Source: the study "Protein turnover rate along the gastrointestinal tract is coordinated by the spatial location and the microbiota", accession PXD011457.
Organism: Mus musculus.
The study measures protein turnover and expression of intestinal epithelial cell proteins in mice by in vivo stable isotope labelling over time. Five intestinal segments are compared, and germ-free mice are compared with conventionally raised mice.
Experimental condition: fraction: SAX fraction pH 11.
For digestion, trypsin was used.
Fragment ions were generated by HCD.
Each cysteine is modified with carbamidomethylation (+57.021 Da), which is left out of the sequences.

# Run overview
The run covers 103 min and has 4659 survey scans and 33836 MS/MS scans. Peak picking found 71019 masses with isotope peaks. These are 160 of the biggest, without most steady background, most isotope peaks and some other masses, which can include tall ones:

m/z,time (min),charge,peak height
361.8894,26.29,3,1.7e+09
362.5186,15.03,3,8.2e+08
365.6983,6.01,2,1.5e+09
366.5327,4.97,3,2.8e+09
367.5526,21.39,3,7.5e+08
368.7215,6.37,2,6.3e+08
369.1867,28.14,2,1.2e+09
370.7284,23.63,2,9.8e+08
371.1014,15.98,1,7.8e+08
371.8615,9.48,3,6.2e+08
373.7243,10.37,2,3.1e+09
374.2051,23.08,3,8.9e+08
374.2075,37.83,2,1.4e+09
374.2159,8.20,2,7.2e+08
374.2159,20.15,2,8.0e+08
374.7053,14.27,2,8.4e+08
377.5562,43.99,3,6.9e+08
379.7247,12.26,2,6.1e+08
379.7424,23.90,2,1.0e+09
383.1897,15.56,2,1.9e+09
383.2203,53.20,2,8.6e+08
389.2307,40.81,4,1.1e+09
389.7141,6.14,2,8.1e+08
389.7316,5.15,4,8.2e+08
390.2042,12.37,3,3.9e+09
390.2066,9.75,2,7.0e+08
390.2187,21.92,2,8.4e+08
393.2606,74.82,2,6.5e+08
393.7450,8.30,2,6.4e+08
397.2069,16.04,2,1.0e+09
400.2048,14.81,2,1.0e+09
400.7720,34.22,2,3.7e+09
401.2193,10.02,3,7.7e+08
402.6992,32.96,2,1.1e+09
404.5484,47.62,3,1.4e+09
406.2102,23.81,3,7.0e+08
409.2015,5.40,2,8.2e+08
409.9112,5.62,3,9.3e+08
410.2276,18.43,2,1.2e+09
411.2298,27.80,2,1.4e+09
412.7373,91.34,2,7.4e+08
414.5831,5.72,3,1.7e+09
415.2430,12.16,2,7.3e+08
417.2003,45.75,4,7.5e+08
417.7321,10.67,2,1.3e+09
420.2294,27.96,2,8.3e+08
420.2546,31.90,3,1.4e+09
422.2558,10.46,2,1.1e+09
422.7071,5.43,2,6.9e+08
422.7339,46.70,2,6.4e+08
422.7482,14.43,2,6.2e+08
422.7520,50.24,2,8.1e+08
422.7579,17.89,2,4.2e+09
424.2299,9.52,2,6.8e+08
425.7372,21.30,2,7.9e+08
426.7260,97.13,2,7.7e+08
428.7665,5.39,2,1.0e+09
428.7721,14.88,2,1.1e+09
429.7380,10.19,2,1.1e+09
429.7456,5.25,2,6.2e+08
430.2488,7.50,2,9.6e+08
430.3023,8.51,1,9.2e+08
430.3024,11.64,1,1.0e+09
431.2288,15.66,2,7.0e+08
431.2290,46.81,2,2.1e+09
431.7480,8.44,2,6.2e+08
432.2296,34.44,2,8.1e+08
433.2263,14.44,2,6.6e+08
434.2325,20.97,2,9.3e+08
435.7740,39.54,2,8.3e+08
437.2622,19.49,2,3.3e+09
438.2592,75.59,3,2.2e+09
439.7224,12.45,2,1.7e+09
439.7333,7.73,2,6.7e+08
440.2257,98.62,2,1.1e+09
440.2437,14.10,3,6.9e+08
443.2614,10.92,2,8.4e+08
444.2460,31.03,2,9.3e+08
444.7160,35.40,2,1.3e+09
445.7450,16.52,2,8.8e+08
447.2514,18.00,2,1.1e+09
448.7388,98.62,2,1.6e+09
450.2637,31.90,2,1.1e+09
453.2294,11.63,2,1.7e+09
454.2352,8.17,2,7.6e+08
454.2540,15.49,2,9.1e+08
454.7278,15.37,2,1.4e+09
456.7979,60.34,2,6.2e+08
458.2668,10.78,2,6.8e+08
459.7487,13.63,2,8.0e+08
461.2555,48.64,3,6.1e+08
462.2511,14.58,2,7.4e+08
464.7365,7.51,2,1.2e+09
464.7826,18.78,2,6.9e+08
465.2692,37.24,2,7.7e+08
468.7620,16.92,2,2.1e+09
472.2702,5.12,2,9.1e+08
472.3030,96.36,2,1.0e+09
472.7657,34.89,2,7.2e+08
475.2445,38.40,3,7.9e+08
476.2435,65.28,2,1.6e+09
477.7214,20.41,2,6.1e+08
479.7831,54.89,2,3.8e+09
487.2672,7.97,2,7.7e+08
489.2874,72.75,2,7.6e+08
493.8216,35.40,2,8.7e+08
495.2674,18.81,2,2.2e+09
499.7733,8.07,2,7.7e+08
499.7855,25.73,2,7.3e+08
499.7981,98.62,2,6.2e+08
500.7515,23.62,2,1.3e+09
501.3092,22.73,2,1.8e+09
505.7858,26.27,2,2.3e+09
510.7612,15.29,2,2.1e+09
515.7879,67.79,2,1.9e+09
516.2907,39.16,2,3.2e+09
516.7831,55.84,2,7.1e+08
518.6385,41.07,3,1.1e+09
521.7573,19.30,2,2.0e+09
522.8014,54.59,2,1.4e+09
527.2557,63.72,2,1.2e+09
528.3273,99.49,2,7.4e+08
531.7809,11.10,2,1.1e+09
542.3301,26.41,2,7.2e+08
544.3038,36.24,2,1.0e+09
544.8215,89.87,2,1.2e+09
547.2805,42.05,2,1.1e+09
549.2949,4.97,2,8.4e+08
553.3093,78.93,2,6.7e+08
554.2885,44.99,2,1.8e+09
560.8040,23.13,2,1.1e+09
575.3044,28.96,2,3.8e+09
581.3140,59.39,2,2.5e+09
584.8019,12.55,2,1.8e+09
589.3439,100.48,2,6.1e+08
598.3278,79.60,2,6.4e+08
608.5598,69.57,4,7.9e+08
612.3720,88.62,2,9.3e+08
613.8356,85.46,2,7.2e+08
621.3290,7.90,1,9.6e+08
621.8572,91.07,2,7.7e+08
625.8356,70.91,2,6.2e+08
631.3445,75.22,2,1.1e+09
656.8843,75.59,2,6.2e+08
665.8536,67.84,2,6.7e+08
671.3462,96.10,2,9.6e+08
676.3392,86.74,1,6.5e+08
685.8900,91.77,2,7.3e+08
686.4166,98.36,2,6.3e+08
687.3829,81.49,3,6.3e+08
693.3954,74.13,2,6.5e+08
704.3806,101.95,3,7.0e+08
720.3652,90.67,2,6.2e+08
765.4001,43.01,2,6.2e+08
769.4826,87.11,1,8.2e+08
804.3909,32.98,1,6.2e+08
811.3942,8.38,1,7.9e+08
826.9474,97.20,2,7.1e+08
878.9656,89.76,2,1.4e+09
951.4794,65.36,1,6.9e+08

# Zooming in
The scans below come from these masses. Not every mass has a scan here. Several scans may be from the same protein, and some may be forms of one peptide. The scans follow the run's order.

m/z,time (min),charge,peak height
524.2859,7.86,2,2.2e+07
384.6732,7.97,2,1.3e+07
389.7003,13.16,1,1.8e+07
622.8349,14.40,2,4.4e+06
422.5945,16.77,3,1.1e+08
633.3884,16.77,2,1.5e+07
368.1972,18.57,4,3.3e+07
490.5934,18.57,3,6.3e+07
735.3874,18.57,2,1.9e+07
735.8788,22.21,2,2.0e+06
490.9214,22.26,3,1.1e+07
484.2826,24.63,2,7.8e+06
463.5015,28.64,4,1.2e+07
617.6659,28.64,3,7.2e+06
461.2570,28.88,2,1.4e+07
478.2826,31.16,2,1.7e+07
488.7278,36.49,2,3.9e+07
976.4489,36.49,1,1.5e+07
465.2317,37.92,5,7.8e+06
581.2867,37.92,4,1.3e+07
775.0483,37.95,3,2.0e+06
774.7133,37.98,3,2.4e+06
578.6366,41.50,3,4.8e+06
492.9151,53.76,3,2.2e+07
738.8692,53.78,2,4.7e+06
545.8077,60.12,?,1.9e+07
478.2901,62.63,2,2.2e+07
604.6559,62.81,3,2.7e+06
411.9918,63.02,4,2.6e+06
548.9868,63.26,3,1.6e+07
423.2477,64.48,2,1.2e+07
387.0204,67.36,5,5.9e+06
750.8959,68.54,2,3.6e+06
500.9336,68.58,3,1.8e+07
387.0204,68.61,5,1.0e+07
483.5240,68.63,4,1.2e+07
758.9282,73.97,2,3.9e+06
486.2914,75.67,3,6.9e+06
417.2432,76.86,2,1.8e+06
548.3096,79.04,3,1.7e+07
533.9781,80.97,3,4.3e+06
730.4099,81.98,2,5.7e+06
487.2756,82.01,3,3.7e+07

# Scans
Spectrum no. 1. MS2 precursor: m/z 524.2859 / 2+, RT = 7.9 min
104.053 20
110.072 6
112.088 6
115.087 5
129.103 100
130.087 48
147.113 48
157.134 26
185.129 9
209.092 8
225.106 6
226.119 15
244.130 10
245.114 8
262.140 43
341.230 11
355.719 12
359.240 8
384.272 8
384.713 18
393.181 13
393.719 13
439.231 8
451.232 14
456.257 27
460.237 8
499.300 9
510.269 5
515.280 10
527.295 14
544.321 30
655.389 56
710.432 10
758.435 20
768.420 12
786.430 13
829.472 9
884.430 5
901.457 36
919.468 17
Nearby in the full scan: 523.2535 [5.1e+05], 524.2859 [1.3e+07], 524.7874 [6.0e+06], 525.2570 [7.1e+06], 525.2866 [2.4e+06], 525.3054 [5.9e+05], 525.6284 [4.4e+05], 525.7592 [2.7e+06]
Peak labels: 104.053 is immonium M, 112.088 is immonium R-NH3, 129.103 is y1-H2O, 130.087 is y1-NH3, 147.113 is y1, 157.134 is a2, 185.129 is b2, 244.130 is y2-H2O, 245.114 is y2-NH3, 262.140 is y2, 341.230 is b3, 384.713 is b7-H2O++, 393.181 is y3, 393.719 is b7++, 439.231 is b4-NH3, 451.232 is b8++, 456.257 is b4, 499.300 is a5, 510.269 is b5-NH3, 515.280 is precursor-H2O++, 527.295 is b5, 655.389 is b6, 758.435 is a7, 768.420 is b7-H2O, 786.430 is b7, 884.430 is b8-NH3, 901.457 is b8
Proposed peptide: ALRDAKMDK [0.99]
Protein: Heat shock 70 kDa protein 1A (Hspa1a, Q61696) (or a close relative)

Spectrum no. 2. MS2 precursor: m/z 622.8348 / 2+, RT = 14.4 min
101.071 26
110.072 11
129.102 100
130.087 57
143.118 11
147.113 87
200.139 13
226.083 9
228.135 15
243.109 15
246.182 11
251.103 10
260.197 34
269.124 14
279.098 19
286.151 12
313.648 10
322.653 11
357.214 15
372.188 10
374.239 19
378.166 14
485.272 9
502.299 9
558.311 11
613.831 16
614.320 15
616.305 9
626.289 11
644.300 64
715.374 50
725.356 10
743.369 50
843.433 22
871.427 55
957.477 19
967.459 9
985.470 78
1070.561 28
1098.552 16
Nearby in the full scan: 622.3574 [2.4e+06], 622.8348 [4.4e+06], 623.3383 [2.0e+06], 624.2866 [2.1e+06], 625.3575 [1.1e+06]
Peak labels: 101.071 is immonium Q, 129.102 is y1-H2O, 130.087 is y1-NH3, 147.113 is y1, 200.139 is int. QV-CO, 228.135 is int. QV, 243.109 is int. QN, 260.197 is y2, 269.124 is b2-NH3, 286.151 is b2, 313.648 is b5-H2O++, 322.653 is b5++, 357.214 is y3-NH3, 372.188 is b6++, 374.239 is y3, 485.272 is y4-NH3, 502.299 is y4, 558.311 is y9++, 613.831 is precursor-H2O++, 614.320 is precursor-NH3++, 616.305 is a5, 626.289 is b5-H2O, 644.300 is b5, 715.374 is a6, 725.356 is b6-H2O, 743.369 is b6, 843.433 is a7, 871.427 is b7, 957.477 is a8, 967.459 is b8-H2O, 985.470 is b8, 1070.561 is a9, 1098.552 is b9
Proposed peptide: ERETQVQNLK [0.99]
Protein: Thyroid hormone receptor interactor 11 (Trip11, B2RY51)

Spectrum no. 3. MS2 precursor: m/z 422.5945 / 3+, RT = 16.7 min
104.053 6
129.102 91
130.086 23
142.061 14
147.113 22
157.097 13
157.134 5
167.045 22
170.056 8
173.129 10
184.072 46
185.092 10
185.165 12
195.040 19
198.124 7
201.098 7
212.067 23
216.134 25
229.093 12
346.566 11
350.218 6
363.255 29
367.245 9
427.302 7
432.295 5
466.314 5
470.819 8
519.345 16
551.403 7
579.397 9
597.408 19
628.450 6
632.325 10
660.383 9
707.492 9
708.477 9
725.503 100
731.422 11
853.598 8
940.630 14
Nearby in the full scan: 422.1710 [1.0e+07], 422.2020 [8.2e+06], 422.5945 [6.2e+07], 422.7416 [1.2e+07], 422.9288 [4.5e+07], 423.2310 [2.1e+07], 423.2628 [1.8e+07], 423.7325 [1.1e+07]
Peak labels: 129.102 is y1-H2O, 130.086 is y1-NH3, 147.113 is y1, 157.097 is int. PS-CO, 185.092 is int. PS, 198.124 is int. SK-H2O, 201.098 is a2, 212.067 is b2-NH3, 216.134 is int. SK, 229.093 is b2, 346.566 is y9+++, 363.255 is y6++, 367.245 is int. PLR, 427.302 is y7++, 466.314 is int. PLRV, 470.819 is y8++, 519.345 is y9++, 579.397 is int. PLRVI, 628.450 is y5, 708.477 is y6-NH3, 725.503 is y6, 853.598 is y7, 940.630 is y8
Proposed peptide: NNPSKPLRVIK [0.99]
Protein: WD repeat-containing protein 1 (Wdr1, O88342)

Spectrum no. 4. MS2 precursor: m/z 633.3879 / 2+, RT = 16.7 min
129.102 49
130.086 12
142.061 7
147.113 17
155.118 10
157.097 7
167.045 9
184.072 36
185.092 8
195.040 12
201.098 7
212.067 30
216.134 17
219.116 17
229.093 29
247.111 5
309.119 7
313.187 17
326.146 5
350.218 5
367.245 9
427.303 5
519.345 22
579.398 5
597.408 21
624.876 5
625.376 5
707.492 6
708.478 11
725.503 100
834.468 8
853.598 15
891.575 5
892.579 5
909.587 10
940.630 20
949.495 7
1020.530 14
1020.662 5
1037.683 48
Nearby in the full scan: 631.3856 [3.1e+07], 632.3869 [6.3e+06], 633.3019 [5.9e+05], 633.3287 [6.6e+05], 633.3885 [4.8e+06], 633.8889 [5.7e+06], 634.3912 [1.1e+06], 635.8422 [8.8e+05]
Same neutral mass as scan 3, in a different charge state and at about the same time. Shared peaks include scan 3's b2, y1, y6, y7, y7++, y8 and y9++.
Peak labels: 129.102 is y1-H2O, 130.086 is y1-NH3, 147.113 is y1, 157.097 is int. PS-CO, 185.092 is int. PS, 201.098 is a2, 212.067 is b2-NH3, 216.134 is int. SK, 229.093 is b2, 309.119 is b3-NH3, 313.187 is int. PSK, 326.146 is b3, 367.245 is int. PLR, 427.303 is y7++, 519.345 is y9++, 579.398 is int. PLRVI, 624.876 is precursor-NH3++, 625.376 is precursor-NH3++ isotope, 708.478 is y6-NH3, 725.503 is y6, 853.598 is y7, 940.630 is y8, 1020.662 is y9-NH3, 1037.683 is y9
Proposed peptide: NNPSKPLRVIK [0.99]
Protein: WD repeat-containing protein 1 (Wdr1, O88342)

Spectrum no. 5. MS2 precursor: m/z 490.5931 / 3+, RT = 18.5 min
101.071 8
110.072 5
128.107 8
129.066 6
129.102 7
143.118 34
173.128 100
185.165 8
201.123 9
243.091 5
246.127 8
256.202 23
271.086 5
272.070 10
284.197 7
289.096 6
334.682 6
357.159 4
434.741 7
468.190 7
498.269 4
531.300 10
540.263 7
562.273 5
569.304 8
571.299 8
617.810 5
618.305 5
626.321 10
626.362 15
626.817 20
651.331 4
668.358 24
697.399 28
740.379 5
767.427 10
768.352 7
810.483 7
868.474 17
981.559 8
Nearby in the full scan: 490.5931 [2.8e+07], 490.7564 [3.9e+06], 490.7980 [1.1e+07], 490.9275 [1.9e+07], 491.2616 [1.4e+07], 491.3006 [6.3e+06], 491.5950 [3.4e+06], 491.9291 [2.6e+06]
Peak labels: 101.071 is immonium Q, 110.072 is immonium H, 129.102 is y1-H2O, 173.128 is a2, 201.123 is b2, 289.096 is int. QC, 334.682 is y6++, 434.741 is y8++, 531.300 is y5, 571.299 is y10++, 626.321 is y11-H2O++, 626.817 is y11-NH3++, 651.331 is y6-NH3, 668.358 is y6, 767.427 is y7, 868.474 is y8, 981.559 is y9
Proposed peptide: SIQCLTVHRNGGK [0.99]
Protein: WD repeat-containing protein 1 (Wdr1, O88342)

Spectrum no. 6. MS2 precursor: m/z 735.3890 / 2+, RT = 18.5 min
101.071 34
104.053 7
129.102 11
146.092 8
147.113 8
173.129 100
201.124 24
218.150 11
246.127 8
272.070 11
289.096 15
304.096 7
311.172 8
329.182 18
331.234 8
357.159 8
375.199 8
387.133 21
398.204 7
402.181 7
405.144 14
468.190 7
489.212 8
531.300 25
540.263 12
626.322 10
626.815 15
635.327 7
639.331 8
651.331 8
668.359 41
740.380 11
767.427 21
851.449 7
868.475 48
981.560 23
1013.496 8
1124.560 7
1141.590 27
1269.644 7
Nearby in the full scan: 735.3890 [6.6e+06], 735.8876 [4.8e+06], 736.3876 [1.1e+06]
The same neutral mass as scan 5, at another charge and at about the same time. Recurring here: scan 5's b2, y5, y6, y7, y8 and y9.
Peak labels: 101.071 is immonium Q, 129.102 is y1-H2O, 147.113 is y1, 173.129 is a2, 201.124 is b2, 289.096 is int. QC, 311.172 is b3-H2O, 329.182 is b3, 375.199 is y4, 402.181 is int. IQC, 489.212 is b4, 531.300 is y5, 626.322 is y11-H2O++, 626.815 is y11-NH3++, 635.327 is y11++, 651.331 is y6-NH3, 668.359 is y6, 767.427 is y7, 851.449 is y8-NH3, 868.475 is y8, 981.560 is y9, 1124.560 is y10-NH3, 1141.590 is y10, 1269.644 is y11
Proposed peptide: SIQCLTVHRNGGK [0.99]
Protein: WD repeat-containing protein 1 (Wdr1, O88342)

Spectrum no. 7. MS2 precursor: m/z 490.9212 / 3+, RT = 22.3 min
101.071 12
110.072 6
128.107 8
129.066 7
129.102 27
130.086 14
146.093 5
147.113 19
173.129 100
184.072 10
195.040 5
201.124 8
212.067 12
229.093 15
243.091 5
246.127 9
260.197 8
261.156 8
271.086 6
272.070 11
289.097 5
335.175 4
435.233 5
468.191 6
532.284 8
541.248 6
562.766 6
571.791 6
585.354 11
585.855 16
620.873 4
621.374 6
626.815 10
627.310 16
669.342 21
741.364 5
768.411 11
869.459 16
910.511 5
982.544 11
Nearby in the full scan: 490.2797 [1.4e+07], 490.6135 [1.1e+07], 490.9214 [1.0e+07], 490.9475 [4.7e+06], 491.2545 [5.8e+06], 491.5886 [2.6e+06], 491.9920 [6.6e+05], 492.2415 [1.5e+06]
Against scan 6, this peptide measures about 0.98 Da heavier. Shared peaks include scan 6's b2 and y1. Shifted by that mass: that scan's y5 to 532.284, y6 to 669.342, y7 to 768.411, y8 to 869.459, y9 to 982.544.
Peak labels: 101.071 is immonium Q, 110.072 is immonium H, 129.102 is y1-H2O, 130.086 is y1-NH3, 147.113 is y1, 173.129 is a2, 201.124 is b2, 261.156 is y3, 289.097 is int. QC, 335.175 is y6++, 435.233 is y8++, 532.284 is y5, 571.791 is y10++, 626.815 is y11-H2O++, 627.310 is y11-NH3++, 669.342 is y6, 768.411 is y7, 869.459 is y8, 982.544 is y9
Proposed peptide: SIQCLTVHRN(deam)GGK [0.95]
Protein: WD repeat-containing protein 1 (Wdr1, O88342)

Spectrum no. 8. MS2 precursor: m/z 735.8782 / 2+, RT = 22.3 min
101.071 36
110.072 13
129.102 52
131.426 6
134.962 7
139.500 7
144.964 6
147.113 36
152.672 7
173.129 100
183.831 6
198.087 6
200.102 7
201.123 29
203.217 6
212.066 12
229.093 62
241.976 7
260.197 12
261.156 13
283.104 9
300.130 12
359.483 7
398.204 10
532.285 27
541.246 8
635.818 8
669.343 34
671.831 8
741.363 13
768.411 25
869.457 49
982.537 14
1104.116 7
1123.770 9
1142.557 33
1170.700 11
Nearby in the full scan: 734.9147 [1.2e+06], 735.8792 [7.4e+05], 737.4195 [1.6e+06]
The same neutral mass as scan 7, in a different charge state and at about the same time. The peaks in common include that scan's b2, y1, y3, y5, y6, y7, y8 and y9.
Peak labels: 101.071 is immonium Q, 110.072 is immonium H, 129.102 is y1-H2O, 147.113 is y1, 173.129 is a2, 201.123 is b2, 261.156 is y3, 532.285 is y5, 635.818 is y11++, 669.343 is y6, 768.411 is y7, 869.457 is y8, 982.537 is y9
Proposed peptide: SIQCLTVHRN(deam)GGK [0.95]
Protein: WD repeat-containing protein 1 (Wdr1, O88342)

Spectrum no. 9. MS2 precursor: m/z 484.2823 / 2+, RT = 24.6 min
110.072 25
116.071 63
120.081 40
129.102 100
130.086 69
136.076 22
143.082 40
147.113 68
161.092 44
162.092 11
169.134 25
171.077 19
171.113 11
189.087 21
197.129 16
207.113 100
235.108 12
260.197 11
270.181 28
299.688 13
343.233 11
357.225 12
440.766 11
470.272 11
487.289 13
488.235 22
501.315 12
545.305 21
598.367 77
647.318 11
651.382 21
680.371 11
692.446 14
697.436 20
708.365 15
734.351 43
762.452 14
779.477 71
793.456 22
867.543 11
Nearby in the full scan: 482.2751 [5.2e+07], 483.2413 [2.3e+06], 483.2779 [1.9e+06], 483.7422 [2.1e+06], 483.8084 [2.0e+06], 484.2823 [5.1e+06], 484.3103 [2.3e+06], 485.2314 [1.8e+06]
Peak labels: 129.102 is y1-H2O, 130.086 is y1-NH3, 136.076 is immonium Y, 147.113 is y1, 161.092 is a2, 171.077 is b2-H2O, 189.087 is b2, 260.197 is y2, 357.225 is int. SIR, 440.766 is y7++, 545.305 is b5, 680.371 is a6, 692.446 is y5, 708.365 is b6, 762.452 is y6-NH3, 779.477 is y6
Proposed peptide: STSIRYLK [0.99]
Protein: Transcriptional regulator QRICH1 (Qrich1, Q3UA37)
Looks chimeric with: SFSCSGPVK (2+), giving 235.108 is b2, 343.233 is y3, 487.289 is y5, 647.318 is y6, 734.351 is y7

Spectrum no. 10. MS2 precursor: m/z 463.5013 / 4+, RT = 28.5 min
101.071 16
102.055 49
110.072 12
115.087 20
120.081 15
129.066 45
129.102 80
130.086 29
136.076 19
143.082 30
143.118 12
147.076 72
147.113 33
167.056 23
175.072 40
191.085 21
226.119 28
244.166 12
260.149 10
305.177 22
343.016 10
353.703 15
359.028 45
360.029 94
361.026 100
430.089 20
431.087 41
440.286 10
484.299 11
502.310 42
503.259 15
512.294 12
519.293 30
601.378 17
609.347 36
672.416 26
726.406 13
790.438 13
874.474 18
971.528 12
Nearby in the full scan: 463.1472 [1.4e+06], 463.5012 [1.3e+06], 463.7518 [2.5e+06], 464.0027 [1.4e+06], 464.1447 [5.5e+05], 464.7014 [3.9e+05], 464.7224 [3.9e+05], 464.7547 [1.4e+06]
Peak labels: 101.071 is immonium Q, 129.102 is y1-H2O, 130.086 is y1-NH3, 147.076 is a2, 147.113 is y1, 175.072 is b2, 484.299 is y4-H2O, 502.310 is y4, 512.294 is int. QIRN, 601.378 is y5, 609.347 is int. PQIRN, 672.416 is y6, 726.406 is y13++, 790.438 is y14++, 874.474 is y8, 971.528 is y9
Proposed peptide: SSPQIRNPPSDAVQRAK [0.99]
Protein: Peripheral plasma membrane protein CASK (Cask, O70589)

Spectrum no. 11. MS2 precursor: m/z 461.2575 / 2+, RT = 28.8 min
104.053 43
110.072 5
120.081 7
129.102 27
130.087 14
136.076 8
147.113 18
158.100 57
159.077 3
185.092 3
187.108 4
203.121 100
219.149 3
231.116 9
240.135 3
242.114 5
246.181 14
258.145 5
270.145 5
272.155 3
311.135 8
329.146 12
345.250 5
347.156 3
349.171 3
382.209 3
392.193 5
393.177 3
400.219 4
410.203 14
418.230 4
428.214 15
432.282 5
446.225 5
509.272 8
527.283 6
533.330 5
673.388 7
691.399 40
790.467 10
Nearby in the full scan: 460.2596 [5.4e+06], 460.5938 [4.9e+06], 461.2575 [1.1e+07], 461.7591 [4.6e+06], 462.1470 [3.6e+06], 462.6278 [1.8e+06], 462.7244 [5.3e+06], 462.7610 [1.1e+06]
Peak labels: 104.053 is immonium M, 129.102 is y1-H2O, 130.087 is y1-NH3, 147.113 is y1, 159.077 is int. GT, 187.108 is int. SV, 203.121 is a2, 231.116 is b2, 240.135 is int. VGT-H2O, 246.181 is y2, 258.145 is int. VGT, 345.250 is y3, 347.156 is int. GTTS, 432.282 is y4, 533.330 is y5, 673.388 is y7-H2O, 691.399 is y7, 790.467 is y8
Proposed peptide: MVGTTSVVK [0.99]
Protein: Transcriptional regulator QRICH1 (Qrich1, Q3UA37)

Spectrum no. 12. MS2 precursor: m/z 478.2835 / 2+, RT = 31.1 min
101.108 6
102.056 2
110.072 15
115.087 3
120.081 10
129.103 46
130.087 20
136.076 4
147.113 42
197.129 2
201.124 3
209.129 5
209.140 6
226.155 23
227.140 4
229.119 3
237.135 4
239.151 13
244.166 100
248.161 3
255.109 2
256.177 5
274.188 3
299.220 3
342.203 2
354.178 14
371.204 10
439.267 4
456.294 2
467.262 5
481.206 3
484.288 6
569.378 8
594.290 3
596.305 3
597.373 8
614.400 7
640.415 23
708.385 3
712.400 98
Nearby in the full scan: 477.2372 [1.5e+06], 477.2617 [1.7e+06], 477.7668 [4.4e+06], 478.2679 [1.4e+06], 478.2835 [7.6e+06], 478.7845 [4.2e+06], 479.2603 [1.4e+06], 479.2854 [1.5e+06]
Peak labels: 101.108 is immonium K, 129.103 is y1-H2O, 130.087 is y1-NH3, 147.113 is y1, 201.124 is int. DL-CO, 226.155 is y2-H2O, 227.140 is y2-NH3, 229.119 is int. DL, 239.151 is b2-NH3, 244.166 is y2, 256.177 is b2, 342.203 is int. DLL, 354.178 is b3-NH3, 371.204 is b3, 456.294 is a4, 467.262 is b4-NH3, 484.288 is b4, 569.378 is a5, 597.373 is b5, 712.400 is b6
Proposed peptide: VRDLLDPK [0.99]
Protein: Kinesin family member 13B (Kif13b, A0A286YCV9)

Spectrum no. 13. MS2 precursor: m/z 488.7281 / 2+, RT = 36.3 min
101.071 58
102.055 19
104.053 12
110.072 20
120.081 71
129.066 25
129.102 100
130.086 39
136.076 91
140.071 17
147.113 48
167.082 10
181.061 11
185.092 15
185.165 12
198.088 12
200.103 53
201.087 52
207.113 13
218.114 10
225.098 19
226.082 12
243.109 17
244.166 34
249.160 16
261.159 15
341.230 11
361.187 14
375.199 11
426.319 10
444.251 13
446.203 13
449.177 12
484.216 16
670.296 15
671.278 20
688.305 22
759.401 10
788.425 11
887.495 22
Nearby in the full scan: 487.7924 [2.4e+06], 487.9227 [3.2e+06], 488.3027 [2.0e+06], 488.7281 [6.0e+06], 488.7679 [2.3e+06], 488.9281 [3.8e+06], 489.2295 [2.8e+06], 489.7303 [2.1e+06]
Peak labels: 101.071 is a1, 120.081 is immonium F, 200.103 is y2-H2O, 201.087 is y2-NH3, 218.114 is y2, 225.098 is b2-H2O, 226.082 is b2-NH3, 243.109 is b2, 446.203 is int. PSGFG, 484.216 is b5, 670.296 is b7-H2O, 671.278 is b7-NH3, 688.305 is b7
Proposed peptide: QNPSGFGAQA [0.90]
Protein: UDP-glucose 4-epimerase (Gale, Q8R059)

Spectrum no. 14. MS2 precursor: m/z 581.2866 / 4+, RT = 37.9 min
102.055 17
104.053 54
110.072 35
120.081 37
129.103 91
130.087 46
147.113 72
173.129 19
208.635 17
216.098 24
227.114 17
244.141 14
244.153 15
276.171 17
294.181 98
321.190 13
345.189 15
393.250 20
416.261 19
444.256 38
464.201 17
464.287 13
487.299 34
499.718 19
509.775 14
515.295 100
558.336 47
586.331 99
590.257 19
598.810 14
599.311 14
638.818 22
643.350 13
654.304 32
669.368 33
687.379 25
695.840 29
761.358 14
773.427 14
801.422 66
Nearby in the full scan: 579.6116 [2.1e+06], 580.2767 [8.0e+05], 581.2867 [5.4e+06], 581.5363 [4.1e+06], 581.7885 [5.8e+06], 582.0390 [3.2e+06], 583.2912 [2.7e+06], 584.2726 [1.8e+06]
Peak labels: 102.055 is immonium E, 104.053 is immonium M, 110.072 is immonium H, 120.081 is immonium F, 129.103 is y1-H2O, 130.087 is y1-NH3, 147.113 is y1, 216.098 is int. TN, 227.114 is b2-NH3, 244.141 is b2, 276.171 is y2-H2O, 294.181 is y2, 345.189 is b3, 393.250 is y3, 416.261 is a4, 444.256 is b4, 464.287 is y4, 487.299 is a5, 509.775 is y9++, 515.295 is b5, 558.336 is a6, 586.331 is b6, 638.818 is y11++, 669.368 is b7-H2O, 687.379 is b7, 695.840 is y12++, 761.358 is y13++, 773.427 is a8, 801.422 is b8
Proposed peptide: SRTVAATNMNEESSRSHAVFK [0.99]
Protein: Kinesin family member 13B (Kif13b, A0A286YCV9)

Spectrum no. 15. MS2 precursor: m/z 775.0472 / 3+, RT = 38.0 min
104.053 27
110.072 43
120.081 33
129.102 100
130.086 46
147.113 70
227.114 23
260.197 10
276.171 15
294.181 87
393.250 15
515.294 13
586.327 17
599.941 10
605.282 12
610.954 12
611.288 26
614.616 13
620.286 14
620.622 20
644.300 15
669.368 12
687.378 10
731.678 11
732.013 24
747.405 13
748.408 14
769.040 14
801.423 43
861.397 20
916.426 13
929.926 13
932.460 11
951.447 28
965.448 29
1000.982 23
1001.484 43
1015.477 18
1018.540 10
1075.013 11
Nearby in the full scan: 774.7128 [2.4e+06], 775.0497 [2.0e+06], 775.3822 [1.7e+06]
Peak labels: 104.053 is immonium M, 110.072 is immonium H, 120.081 is immonium F, 129.102 is y1-H2O, 130.086 is y1-NH3, 147.113 is y1, 227.114 is b2-NH3, 276.171 is y2-H2O, 294.181 is y2, 393.250 is y3, 515.294 is b5, 586.327 is b6, 669.368 is b7-H2O, 687.378 is b7, 769.040 is precursor-NH3+++, 801.423 is b8, 861.397 is b16++, 929.926 is b17++, 932.460 is b9, 965.448 is b18++, 1018.540 is y9
Proposed peptide: SRTVAATNMNEESSRSHAVFK selected as M+1 [0.99]
Protein: Kinesin family member 13B (Kif13b, A0A286YCV9)

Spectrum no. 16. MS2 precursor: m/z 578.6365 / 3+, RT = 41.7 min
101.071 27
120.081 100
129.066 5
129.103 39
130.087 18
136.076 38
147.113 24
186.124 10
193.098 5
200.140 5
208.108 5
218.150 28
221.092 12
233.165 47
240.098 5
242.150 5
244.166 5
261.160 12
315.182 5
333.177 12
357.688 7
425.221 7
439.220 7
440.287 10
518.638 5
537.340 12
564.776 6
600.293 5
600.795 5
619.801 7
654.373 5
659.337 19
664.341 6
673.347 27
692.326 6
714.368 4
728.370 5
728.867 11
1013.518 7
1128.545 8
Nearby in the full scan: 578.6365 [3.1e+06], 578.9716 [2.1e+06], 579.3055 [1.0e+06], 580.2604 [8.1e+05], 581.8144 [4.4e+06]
Peak labels: 101.071 is immonium Q, 120.081 is immonium F, 129.103 is y1-H2O, 130.087 is y1-NH3, 147.113 is y1, 200.140 is y2-H2O, 218.150 is y2, 233.165 is a2, 242.150 is int. LQ, 261.160 is b2, 333.177 is y3, 654.373 is int. PGSQRK, 664.341 is y12-H2O++, 673.347 is y12++, 692.326 is y6, 728.370 is y13-H2O++, 728.867 is y13-NH3++
Proposed peptide: FLQPGSQRKPFDDAK [0.90]
Protein: Glutathione S-transferase A3 (Gsta3, P30115)

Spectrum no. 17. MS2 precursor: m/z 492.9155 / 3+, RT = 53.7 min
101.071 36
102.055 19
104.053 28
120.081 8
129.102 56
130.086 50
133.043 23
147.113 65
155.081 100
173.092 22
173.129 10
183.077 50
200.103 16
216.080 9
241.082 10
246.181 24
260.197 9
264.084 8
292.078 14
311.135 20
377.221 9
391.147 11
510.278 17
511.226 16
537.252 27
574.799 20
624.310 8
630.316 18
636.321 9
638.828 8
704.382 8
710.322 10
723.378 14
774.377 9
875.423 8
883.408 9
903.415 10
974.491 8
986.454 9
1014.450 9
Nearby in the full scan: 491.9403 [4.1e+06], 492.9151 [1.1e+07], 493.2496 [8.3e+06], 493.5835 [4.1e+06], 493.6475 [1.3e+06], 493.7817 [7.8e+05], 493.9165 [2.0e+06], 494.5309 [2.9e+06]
Peak labels: 101.071 is immonium Q, 102.055 is a1, 104.053 is immonium M, 129.102 is y1-H2O, 130.086 is y1-NH3, 133.043 is immonium C(cam), 147.113 is y1, 173.092 is a2, 183.077 is b2-H2O, 200.103 is int. AQ, 246.181 is y2, 264.084 is int. CM-CO, 292.078 is int. CM, 311.135 is b3-H2O, 377.221 is y3, 391.147 is int. VCM, 510.278 is y8++, 537.252 is y4, 574.799 is y9++, 630.316 is y10-NH3++, 636.321 is y5, 638.828 is y10++, 710.322 is b6-H2O
Proposed peptide: EAQENRLVCMVK [0.99]
Protein: Kinesin family member 13B (Kif13b, A0A286YCV9)

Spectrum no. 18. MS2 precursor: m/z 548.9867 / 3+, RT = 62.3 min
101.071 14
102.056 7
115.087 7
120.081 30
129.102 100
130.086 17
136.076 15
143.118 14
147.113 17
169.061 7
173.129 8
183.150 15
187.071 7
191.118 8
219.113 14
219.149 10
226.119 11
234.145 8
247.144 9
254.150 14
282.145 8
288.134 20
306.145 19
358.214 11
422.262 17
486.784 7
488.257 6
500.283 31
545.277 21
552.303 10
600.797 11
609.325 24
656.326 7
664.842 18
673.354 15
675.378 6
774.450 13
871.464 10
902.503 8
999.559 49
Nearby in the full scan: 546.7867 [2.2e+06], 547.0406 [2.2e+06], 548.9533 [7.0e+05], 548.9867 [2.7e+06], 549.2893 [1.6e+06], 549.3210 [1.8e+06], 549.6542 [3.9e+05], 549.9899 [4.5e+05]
Peak labels: 101.071 is immonium Q, 102.056 is immonium E, 120.081 is immonium F, 129.102 is y1-H2O, 130.086 is y1-NH3, 147.113 is y1, 234.145 is y2, 288.134 is int. FAS-H2O, 306.145 is int. FAS, 358.214 is b3-NH3, 500.283 is y9++, 675.378 is y6, 774.450 is y7, 902.503 is y8, 999.559 is y9
Proposed peptide: KVFASLPQVERGVSK [0.90]
Protein: WD repeat-containing protein 1 (Wdr1, O88342)

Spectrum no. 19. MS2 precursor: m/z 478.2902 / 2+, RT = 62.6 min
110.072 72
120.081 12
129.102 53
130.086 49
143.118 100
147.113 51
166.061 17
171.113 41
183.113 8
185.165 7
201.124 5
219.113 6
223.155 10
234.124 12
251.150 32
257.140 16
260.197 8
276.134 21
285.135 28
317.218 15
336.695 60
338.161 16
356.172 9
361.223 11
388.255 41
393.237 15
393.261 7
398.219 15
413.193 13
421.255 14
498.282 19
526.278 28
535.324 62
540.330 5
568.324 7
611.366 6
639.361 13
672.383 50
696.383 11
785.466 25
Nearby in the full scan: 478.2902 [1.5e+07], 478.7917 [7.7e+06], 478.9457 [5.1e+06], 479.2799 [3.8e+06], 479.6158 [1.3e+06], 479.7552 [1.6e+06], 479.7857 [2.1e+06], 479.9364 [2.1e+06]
Peak labels: 110.072 is immonium H, 120.081 is immonium F, 129.102 is y1-H2O, 130.086 is y1-NH3, 143.118 is a2, 147.113 is y1, 171.113 is b2, 219.113 is int. FA, 223.155 is int. IH-CO, 251.150 is int. IH, 257.140 is int. HF-CO, 260.197 is y2, 276.134 is int. FAG, 285.135 is int. HF, 317.218 is y3, 336.695 is y6++, 356.172 is int. HFA, 388.255 is y4, 393.237 is y7++, 393.261 is a4, 398.219 is int. IHF, 413.193 is int. HFAG, 421.255 is b4, 535.324 is y5, 540.330 is a5, 568.324 is b5, 611.366 is a6, 639.361 is b6, 672.383 is y6, 696.383 is b7, 785.466 is y7
Proposed peptide: AVIHFAGLK [0.99]
Protein: UDP-glucose 4-epimerase (Gale, Q8R059)

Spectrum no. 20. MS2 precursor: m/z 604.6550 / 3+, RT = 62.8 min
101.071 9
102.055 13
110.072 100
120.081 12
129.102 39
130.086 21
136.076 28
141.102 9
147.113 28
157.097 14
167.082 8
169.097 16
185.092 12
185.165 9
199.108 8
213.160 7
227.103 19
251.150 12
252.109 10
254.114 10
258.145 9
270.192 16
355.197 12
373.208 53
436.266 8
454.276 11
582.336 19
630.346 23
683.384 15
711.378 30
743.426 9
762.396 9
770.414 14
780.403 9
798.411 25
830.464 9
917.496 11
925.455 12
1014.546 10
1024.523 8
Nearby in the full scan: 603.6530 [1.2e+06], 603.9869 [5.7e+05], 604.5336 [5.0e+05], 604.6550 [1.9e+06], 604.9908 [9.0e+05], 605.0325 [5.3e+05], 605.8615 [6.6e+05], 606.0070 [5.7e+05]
Peak labels: 101.071 is immonium Q, 102.055 is immonium E, 129.102 is y1-H2O, 130.086 is y1-NH3, 147.113 is y1, 157.097 is int. PS-CO, 167.082 is int. PS-H2O, 185.092 is int. PS, 199.108 is int. PE-CO, 227.103 is int. PE, 258.145 is y2-H2O, 270.192 is b2, 355.197 is y3-H2O, 373.208 is y3, 436.266 is b4-H2O, 454.276 is b4, 582.336 is b5, 630.346 is y6, 683.384 is a6, 711.378 is b6, 743.426 is y7, 770.414 is a7, 780.403 is b7-H2O, 798.411 is b7, 830.464 is y8, 917.496 is y9, 1014.546 is y10
Proposed peptide: RLPSQESPSSLGSLPEK [0.99]
Protein: Regulator of G-protein signaling 3 (Rgs3, Q9DC04)

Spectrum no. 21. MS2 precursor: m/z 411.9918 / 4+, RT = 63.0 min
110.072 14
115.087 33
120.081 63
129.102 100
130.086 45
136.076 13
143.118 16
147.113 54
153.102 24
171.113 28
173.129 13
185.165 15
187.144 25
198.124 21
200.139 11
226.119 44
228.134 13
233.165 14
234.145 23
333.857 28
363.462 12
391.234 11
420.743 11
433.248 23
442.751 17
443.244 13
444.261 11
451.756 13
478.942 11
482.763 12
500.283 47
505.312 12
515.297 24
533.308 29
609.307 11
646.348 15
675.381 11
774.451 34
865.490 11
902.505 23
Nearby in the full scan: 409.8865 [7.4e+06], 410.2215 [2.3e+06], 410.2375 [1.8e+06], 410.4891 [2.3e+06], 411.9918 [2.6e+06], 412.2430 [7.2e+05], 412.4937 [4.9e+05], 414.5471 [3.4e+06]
Same neutral mass as scan 18, in a different charge state. Shared peaks include scan 18's y1, y2, y6, y7, y8 and y9++.
Peak labels: 120.081 is immonium F, 129.102 is y1-H2O, 130.086 is y1-NH3, 147.113 is y1, 198.124 is int. PQ-CO, 200.139 is int. QV-CO, 226.119 is int. PQ, 228.134 is int. QV, 234.145 is y2, 333.857 is y9+++, 442.751 is y8-H2O++, 443.244 is y8-NH3++, 451.756 is y8++, 500.283 is y9++, 505.312 is a5, 515.297 is b5-H2O, 533.308 is b5, 675.381 is y6, 774.451 is y7, 902.505 is y8
Proposed peptide: KVFASLPQVERGVSK [0.99]
Protein: WD repeat-containing protein 1 (Wdr1, O88342)

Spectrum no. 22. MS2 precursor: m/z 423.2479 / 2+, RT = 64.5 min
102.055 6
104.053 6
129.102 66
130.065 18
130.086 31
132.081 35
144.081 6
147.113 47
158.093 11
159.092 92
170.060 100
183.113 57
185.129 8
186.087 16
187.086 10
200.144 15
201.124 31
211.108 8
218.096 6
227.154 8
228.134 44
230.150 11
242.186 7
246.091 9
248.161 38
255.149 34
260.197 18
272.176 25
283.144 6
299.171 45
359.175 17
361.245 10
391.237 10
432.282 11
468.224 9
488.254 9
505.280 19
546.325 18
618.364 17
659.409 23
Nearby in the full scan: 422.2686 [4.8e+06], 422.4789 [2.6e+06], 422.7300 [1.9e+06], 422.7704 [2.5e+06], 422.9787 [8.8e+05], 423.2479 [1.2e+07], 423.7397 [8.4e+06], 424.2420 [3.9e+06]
Peak labels: 129.102 is y1-H2O, 130.086 is y1-NH3, 147.113 is y1, 159.092 is immonium W, 230.150 is y2-H2O, 248.161 is y2, 272.176 is a2, 299.171 is int. LNA, 361.245 is y3, 432.282 is y4, 468.224 is b4-NH3, 546.325 is y5, 659.409 is y6
Proposed peptide: WLNALTK [0.99]
Protein: Kinesin family member 13B (Kif13b, A0A286YCV9)

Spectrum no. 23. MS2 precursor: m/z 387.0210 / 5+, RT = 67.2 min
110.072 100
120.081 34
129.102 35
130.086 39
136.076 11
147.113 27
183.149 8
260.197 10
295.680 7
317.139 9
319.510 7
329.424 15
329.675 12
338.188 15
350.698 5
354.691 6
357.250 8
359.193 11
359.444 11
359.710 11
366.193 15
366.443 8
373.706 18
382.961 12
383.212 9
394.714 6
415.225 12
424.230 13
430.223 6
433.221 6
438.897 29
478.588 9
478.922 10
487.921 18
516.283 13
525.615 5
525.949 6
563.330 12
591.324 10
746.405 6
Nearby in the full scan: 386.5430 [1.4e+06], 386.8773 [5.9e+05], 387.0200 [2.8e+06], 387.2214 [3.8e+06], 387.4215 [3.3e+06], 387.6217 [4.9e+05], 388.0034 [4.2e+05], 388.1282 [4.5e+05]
Peak labels: 110.072 is immonium H, 120.081 is immonium F, 129.102 is y1-H2O, 130.086 is y1-NH3, 147.113 is y1, 260.197 is y2, 329.675 is b7-NH3++, 338.188 is b7++, 357.250 is y3, 373.706 is b8++, 415.225 is b9-H2O++, 424.230 is b9++, 438.897 is b13+++, 487.921 is b14+++, 525.615 is b15+++, 525.949 is b15+++ isotope, 746.405 is b8
Proposed peptide: HGRPGIGATHSSRFIPLK [0.90]
Protein: Small ribosomal subunit protein uS19 (Rps15, P62843)

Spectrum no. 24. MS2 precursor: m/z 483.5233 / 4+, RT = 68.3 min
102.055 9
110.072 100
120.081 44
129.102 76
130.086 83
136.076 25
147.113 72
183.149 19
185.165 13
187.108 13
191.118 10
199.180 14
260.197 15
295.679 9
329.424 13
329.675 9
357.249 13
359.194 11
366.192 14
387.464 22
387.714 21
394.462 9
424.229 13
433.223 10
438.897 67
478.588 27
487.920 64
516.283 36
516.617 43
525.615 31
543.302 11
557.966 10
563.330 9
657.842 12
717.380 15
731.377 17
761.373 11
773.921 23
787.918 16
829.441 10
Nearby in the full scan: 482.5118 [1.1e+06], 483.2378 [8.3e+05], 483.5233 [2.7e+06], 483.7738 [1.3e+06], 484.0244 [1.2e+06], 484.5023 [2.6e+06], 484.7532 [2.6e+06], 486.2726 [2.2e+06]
Same neutral mass as scan 23, in a different charge state. Recurring here: scan 23's b9++, b13+++, b14+++, b15+++, y1, y2 and y3.
Peak labels: 110.072 is immonium H, 120.081 is immonium F, 129.102 is y1-H2O, 130.086 is y1-NH3, 147.113 is y1, 260.197 is y2, 329.675 is b7-NH3++, 357.249 is y3, 424.229 is b9++, 438.897 is b13+++, 487.920 is b14+++, 525.615 is b15+++, 557.966 is b16+++, 657.842 is b13++, 731.377 is b14++, 787.918 is b15++, 829.441 is b9-H2O
Proposed peptide: HGRPGIGATHSSRFIPLK [0.90]
Protein: Small ribosomal subunit protein uS19 (Rps15, P62843)

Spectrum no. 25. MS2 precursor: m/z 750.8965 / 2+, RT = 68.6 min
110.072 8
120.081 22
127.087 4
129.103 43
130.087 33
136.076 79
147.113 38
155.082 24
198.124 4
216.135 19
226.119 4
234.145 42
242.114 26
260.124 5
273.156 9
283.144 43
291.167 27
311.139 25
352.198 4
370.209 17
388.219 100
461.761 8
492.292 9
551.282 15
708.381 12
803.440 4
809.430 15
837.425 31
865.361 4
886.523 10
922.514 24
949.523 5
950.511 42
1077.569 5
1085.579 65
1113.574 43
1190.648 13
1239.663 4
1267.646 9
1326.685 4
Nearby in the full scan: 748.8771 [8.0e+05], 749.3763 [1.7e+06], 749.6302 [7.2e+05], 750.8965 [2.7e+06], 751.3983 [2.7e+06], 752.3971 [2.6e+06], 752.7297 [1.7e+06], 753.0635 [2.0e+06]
Peak labels: 120.081 is immonium F, 127.087 is int. PG-CO, 129.103 is y1-H2O, 130.087 is y1-NH3, 136.076 is immonium Y, 147.113 is y1, 155.082 is int. PG, 216.135 is y2-H2O, 234.145 is y2, 242.114 is int. PGS, 273.156 is y3-H2O, 283.144 is a2, 291.167 is y3, 311.139 is b2, 370.209 is y4-H2O, 388.219 is y4, 551.282 is y5, 708.381 is b5, 809.430 is a6, 837.425 is b6, 922.514 is a7, 950.511 is b7, 1077.569 is y9, 1085.579 is a8, 1113.574 is b8, 1190.648 is y10, 1267.646 is b10
Proposed peptide: YFIQREIYPGSK [0.99]
Protein: Magnesium-dependent phosphatase 1 (Mdp1, Q9D967)

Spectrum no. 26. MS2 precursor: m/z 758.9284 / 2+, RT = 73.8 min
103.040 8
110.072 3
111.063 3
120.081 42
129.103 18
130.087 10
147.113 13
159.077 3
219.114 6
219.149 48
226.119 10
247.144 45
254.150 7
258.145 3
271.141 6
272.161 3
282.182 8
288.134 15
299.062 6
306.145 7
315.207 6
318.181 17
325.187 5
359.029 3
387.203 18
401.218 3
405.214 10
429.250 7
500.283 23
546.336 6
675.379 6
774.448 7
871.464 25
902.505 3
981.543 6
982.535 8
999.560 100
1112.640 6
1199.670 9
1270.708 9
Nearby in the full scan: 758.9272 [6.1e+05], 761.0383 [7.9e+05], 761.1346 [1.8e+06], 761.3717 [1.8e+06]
Compared with scan 21, the neutral mass is about 128.10 Da lighter. Recurring here: scan 21's y1, y6, y7, y8 and y9++. Shifted by that mass: scan 21's b5 to 405.214 (b4 here).
Peak labels: 120.081 is immonium F, 129.103 is y1-H2O, 130.087 is y1-NH3, 147.113 is y1, 159.077 is int. AS, 219.114 is int. FA, 219.149 is a2, 226.119 is int. PQ, 247.144 is b2, 254.150 is int. ASL-H2O, 272.161 is int. ASL, 288.134 is int. FAS-H2O, 306.145 is int. FAS, 318.181 is b3, 325.187 is int. PQV, 387.203 is b4-H2O, 405.214 is b4, 500.283 is y9++, 546.336 is y5, 675.379 is y6, 774.448 is y7, 902.505 is y8, 981.543 is y9-H2O, 982.535 is y9-NH3, 999.560 is y9, 1112.640 is y10, 1199.670 is y11, 1270.708 is y12
Proposed peptide: VFASLPQVERGVSK [0.99]
Protein: WD repeat-containing protein 1 (Wdr1, O88342)

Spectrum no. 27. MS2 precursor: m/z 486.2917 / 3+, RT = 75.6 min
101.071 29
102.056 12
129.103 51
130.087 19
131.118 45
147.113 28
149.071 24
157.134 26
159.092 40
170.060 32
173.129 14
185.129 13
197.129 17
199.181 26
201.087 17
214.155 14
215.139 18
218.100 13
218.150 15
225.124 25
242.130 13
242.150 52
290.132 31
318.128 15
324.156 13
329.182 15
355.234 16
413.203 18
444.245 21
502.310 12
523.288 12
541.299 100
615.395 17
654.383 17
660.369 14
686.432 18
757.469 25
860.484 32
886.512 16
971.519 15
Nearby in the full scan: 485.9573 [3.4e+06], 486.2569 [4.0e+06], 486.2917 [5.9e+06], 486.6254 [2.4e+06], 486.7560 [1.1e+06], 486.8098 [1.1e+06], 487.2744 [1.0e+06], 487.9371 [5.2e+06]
Peak labels: 101.071 is immonium Q, 102.056 is immonium E, 129.103 is y1-H2O, 130.087 is y1-NH3, 147.113 is y1, 214.155 is a2, 225.124 is b2-NH3, 242.150 is b2, 329.182 is int. LQS, 355.234 is b3, 660.369 is y5, 860.484 is y7, 971.519 is y8-NH3
Proposed peptide: LQLLQSLQEQKK selected as M+1 [0.90]
Protein: Thyroid hormone receptor interactor 11 (Trip11, B2RY51)

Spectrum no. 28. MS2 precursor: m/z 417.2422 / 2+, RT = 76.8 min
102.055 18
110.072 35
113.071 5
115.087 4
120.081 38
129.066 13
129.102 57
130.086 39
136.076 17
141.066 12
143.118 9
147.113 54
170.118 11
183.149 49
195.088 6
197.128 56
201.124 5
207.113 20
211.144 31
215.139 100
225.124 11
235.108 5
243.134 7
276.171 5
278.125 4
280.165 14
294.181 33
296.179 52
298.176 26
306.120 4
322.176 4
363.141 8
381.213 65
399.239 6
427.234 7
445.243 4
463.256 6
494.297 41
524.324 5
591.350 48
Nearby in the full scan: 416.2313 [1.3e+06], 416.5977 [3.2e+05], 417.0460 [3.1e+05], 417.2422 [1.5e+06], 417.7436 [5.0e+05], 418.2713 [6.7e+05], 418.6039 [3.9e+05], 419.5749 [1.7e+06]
Peak labels: 102.055 is a1, 120.081 is immonium F, 129.102 is y1-H2O, 130.086 is y1-NH3, 147.113 is y1, 183.149 is int. LP-CO, 201.124 is int. LS, 207.113 is int. SF-CO, 211.144 is int. LP, 215.139 is a2, 225.124 is b2-H2O, 235.108 is int. SF, 243.134 is b2, 276.171 is y2-H2O, 280.165 is int. PLS-H2O, 294.181 is y2, 296.179 is y5++, 298.176 is int. PLS, 322.176 is b3-H2O, 381.213 is y3, 445.243 is int. PLSF, 494.297 is y4, 591.350 is y5
Proposed peptide: ELPLSFK [0.50] or ELPISFK [0.50]
Protein: Collagen alpha-1(XXIV) chain (Col24a1, Q30D77) (or a close relative)

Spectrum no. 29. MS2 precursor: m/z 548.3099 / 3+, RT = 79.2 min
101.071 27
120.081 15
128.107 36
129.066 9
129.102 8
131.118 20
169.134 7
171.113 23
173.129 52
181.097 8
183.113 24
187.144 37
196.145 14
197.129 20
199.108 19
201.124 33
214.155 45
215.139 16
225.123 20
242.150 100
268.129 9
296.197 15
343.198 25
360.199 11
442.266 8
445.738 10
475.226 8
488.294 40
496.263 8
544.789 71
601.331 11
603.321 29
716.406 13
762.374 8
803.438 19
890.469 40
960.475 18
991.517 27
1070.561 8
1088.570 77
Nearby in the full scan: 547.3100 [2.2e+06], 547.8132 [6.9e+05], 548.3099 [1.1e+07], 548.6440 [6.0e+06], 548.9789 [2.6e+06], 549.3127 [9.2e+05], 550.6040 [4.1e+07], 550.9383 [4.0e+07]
Peak labels: 101.071 is immonium Q, 129.102 is y1-H2O, 171.113 is int. PT-CO, 173.129 is a2, 181.097 is int. PT-H2O, 183.113 is b2-H2O, 187.144 is int. TL-CO, 197.129 is int. TL-H2O, 199.108 is int. PT, 201.124 is b2, 214.155 is int. LQ-CO, 215.139 is int. TL, 242.150 is int. LQ, 296.197 is b3-H2O, 343.198 is int. TLQ, 442.266 is b4, 445.738 is y8++, 488.294 is y4, 496.263 is y9++, 544.789 is y10++, 601.331 is y11++, 603.321 is y5, 716.406 is y6, 803.438 is y7, 890.469 is y8, 991.517 is y9, 1070.561 is y10-H2O, 1088.570 is y10
Proposed peptide: VTLQIPTSSLDANRK [0.99]
Protein: Kinesin family member 13B (Kif13b, A0A286YCV9)

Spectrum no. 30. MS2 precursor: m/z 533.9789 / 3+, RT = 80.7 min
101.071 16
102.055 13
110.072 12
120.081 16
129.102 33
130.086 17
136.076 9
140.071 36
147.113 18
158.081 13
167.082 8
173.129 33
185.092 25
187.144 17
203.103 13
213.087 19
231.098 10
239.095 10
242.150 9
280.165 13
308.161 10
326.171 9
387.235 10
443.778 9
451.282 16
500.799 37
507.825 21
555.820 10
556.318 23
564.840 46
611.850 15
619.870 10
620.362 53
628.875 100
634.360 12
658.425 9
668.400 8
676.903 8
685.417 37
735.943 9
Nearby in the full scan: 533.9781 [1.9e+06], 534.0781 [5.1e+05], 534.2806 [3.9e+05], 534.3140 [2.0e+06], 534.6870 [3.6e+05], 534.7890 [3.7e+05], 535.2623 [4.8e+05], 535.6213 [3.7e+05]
Peak labels: 101.071 is immonium Q, 102.055 is a1, 129.102 is y1-H2O, 130.086 is y1-NH3, 147.113 is y1, 203.103 is a2, 213.087 is b2-H2O, 231.098 is b2, 242.150 is int. IQ, 326.171 is b3-H2O, 451.282 is y7++, 507.825 is y8++, 619.870 is y10-H2O++, 620.362 is y10-NH3++, 628.875 is y10++, 658.425 is y5, 676.903 is y11-NH3++, 685.417 is y11++, 735.943 is y12++
Proposed peptide: ETIQNLSRIIREK [0.99]
Protein: Thyroid hormone receptor interactor 11 (Trip11, B2RY51)

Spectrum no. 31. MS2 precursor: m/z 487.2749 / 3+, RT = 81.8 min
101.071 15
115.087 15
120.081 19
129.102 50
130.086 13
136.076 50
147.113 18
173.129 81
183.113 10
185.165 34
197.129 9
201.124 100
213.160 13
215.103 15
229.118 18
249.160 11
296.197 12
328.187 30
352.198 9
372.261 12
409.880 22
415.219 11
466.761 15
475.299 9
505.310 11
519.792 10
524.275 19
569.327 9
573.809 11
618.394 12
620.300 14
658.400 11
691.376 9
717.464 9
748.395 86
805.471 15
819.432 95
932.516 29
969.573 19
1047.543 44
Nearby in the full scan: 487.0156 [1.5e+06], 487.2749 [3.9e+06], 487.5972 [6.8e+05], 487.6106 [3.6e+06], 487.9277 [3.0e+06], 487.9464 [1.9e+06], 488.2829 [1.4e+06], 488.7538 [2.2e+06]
Peak labels: 129.102 is y1-H2O, 130.086 is y1-NH3, 147.113 is y1, 173.129 is a2, 183.113 is b2-H2O, 185.165 is int. LV-CO, 201.124 is b2, 213.160 is int. LV, 215.103 is int. VD, 229.118 is int. DL, 296.197 is b3-H2O, 328.187 is int. LVD, 415.219 is int. SLVD, 466.761 is y9++, 475.299 is y4, 524.275 is y10++, 573.809 is y11++, 691.376 is y6, 748.395 is y7, 819.432 is y8, 932.516 is y9, 1047.543 is y10
Proposed peptide: LSLVDLAGSERATK [0.99]
Protein: Kinesin family member 13B (Kif13b, A0A286YCV9)

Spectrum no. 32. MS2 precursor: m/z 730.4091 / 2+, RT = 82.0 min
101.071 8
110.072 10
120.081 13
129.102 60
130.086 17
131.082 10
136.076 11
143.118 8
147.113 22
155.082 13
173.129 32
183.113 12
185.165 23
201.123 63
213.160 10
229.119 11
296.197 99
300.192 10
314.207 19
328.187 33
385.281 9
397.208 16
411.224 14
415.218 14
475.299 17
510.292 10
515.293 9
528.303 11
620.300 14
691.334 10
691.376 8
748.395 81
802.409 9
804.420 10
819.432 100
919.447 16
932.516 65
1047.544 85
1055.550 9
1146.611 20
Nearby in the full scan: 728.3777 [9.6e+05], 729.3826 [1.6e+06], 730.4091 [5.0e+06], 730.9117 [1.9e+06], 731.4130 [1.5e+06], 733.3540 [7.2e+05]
Same neutral mass as scan 31, in a different charge state and at about the same time. The peaks in common include scan 31's b2, y1, y4, y6, y7, y8, y9 and y10.
Peak labels: 129.102 is y1-H2O, 130.086 is y1-NH3, 147.113 is y1, 173.129 is a2, 183.113 is b2-H2O, 185.165 is int. LV-CO, 201.123 is b2, 213.160 is int. LV, 229.119 is int. DL, 296.197 is b3-H2O, 300.192 is int. SLV, 314.207 is b3, 328.187 is int. LVD, 415.218 is int. SLVD, 475.299 is y4, 510.292 is b5-H2O, 528.303 is b5, 691.376 is y6, 748.395 is y7, 802.409 is y8-NH3, 819.432 is y8, 932.516 is y9, 1047.544 is y10, 1146.611 is y11
Proposed peptide: LSLVDLAGSERATK [0.99]
Protein: Kinesin family member 13B (Kif13b, A0A286YCV9)

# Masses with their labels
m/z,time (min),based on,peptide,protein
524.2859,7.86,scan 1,ALRDAKMDK,Hspa1a (or a close relative)
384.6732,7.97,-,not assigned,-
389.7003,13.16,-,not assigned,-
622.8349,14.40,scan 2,ERETQVQNLK,Trip11
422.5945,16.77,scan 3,NNPSKPLRVIK,Wdr1
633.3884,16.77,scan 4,NNPSKPLRVIK,Wdr1
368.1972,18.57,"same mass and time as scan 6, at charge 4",SIQCLTVHRNGGK,Wdr1
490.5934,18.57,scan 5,SIQCLTVHRNGGK,Wdr1
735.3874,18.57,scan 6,SIQCLTVHRNGGK,Wdr1
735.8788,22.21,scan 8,SIQCLTVHRN(deam)GGK,Wdr1
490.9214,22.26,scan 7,SIQCLTVHRN(deam)GGK,Wdr1
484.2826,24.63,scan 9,STSIRYLK,Qrich1
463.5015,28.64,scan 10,SSPQIRNPPSDAVQRAK,Cask
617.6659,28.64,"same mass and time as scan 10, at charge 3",SSPQIRNPPSDAVQRAK,Cask
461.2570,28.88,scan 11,MVGTTSVVK,Qrich1
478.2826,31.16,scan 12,VRDLLDPK,Kif13b
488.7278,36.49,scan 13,QNPSGFGAQA,Gale
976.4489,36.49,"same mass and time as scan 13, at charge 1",QNPSGFGAQA,Gale
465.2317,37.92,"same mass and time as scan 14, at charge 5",SRTVAATNMNEESSRSHAVFK,Kif13b
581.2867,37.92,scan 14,SRTVAATNMNEESSRSHAVFK,Kif13b
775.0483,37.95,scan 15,SRTVAATNMNEESSRSHAVFK selected as M+1,Kif13b
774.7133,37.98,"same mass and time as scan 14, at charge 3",SRTVAATNMNEESSRSHAVFK,Kif13b
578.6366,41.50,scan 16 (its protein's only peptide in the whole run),FLQPGSQRKPFDDAK,Gsta3 (rests on one peptide)
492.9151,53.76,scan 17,EAQENRLVCMVK,Kif13b
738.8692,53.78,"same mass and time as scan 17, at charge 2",EAQENRLVCMVK,Kif13b
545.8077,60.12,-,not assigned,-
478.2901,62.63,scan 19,AVIHFAGLK,Gale
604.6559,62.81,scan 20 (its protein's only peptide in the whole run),RLPSQESPSSLGSLPEK,Rgs3 (rests on one peptide)
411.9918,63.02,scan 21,KVFASLPQVERGVSK,Wdr1
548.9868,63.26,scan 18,KVFASLPQVERGVSK,Wdr1
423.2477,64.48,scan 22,WLNALTK,Kif13b
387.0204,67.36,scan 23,HGRPGIGATHSSRFIPLK,Rps15
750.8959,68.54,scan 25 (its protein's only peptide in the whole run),YFIQREIYPGSK,Mdp1 (rests on one peptide)
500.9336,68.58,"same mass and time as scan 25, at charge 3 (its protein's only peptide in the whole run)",YFIQREIYPGSK,Mdp1 (rests on one peptide)
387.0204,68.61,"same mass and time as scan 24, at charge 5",HGRPGIGATHSSRFIPLK,Rps15
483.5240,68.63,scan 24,HGRPGIGATHSSRFIPLK,Rps15
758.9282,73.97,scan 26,VFASLPQVERGVSK,Wdr1
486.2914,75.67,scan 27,LQLLQSLQEQKK selected as M+1,Trip11
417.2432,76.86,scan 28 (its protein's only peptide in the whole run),ELPLSFK (I or L uncertain),Col24a1 (or a close relative) (rests on one peptide)
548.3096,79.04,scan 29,VTLQIPTSSLDANRK,Kif13b
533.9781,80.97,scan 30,ETIQNLSRIIREK,Trip11
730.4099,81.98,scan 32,LSLVDLAGSERATK,Kif13b
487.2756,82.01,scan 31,LSLVDLAGSERATK,Kif13b

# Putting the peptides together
- Scans 2, 27 and 30: 3 peptides of Thyroid hormone receptor interactor 11 (Trip11, B2RY51). These scans cover residues 646-655, 924-935 and 1154-1166 of its 1976 residues.
- Scans 3, 4, 5, 6, 7, 8, 18, 21 and 26: 4 peptides of WD repeat-containing protein 1 (Wdr1, O88342). These scans cover residues 7-21, 307-317 and 322-334 of its 606 residues.
- Scans 9 and 11: 2 peptides of Transcriptional regulator QRICH1 (Qrich1, Q3UA37). These scans cover residues 362-370 and 666-673 of its 777 residues.
- Scans 12, 14, 15, 17, 22, 29, 31 and 32: 6 peptides of Kinesin family member 13B (Kif13b, A0A286YCV9). These scans cover residues 158-165, 207-227, 249-262, 715-729, 862-873 and 1095-1101 of its 1847 residues.
- Scans 13 and 19: 2 peptides of UDP-glucose 4-epimerase (Gale, Q8R059). These scans cover residues 83-91 and 338-347 of its 347 residues.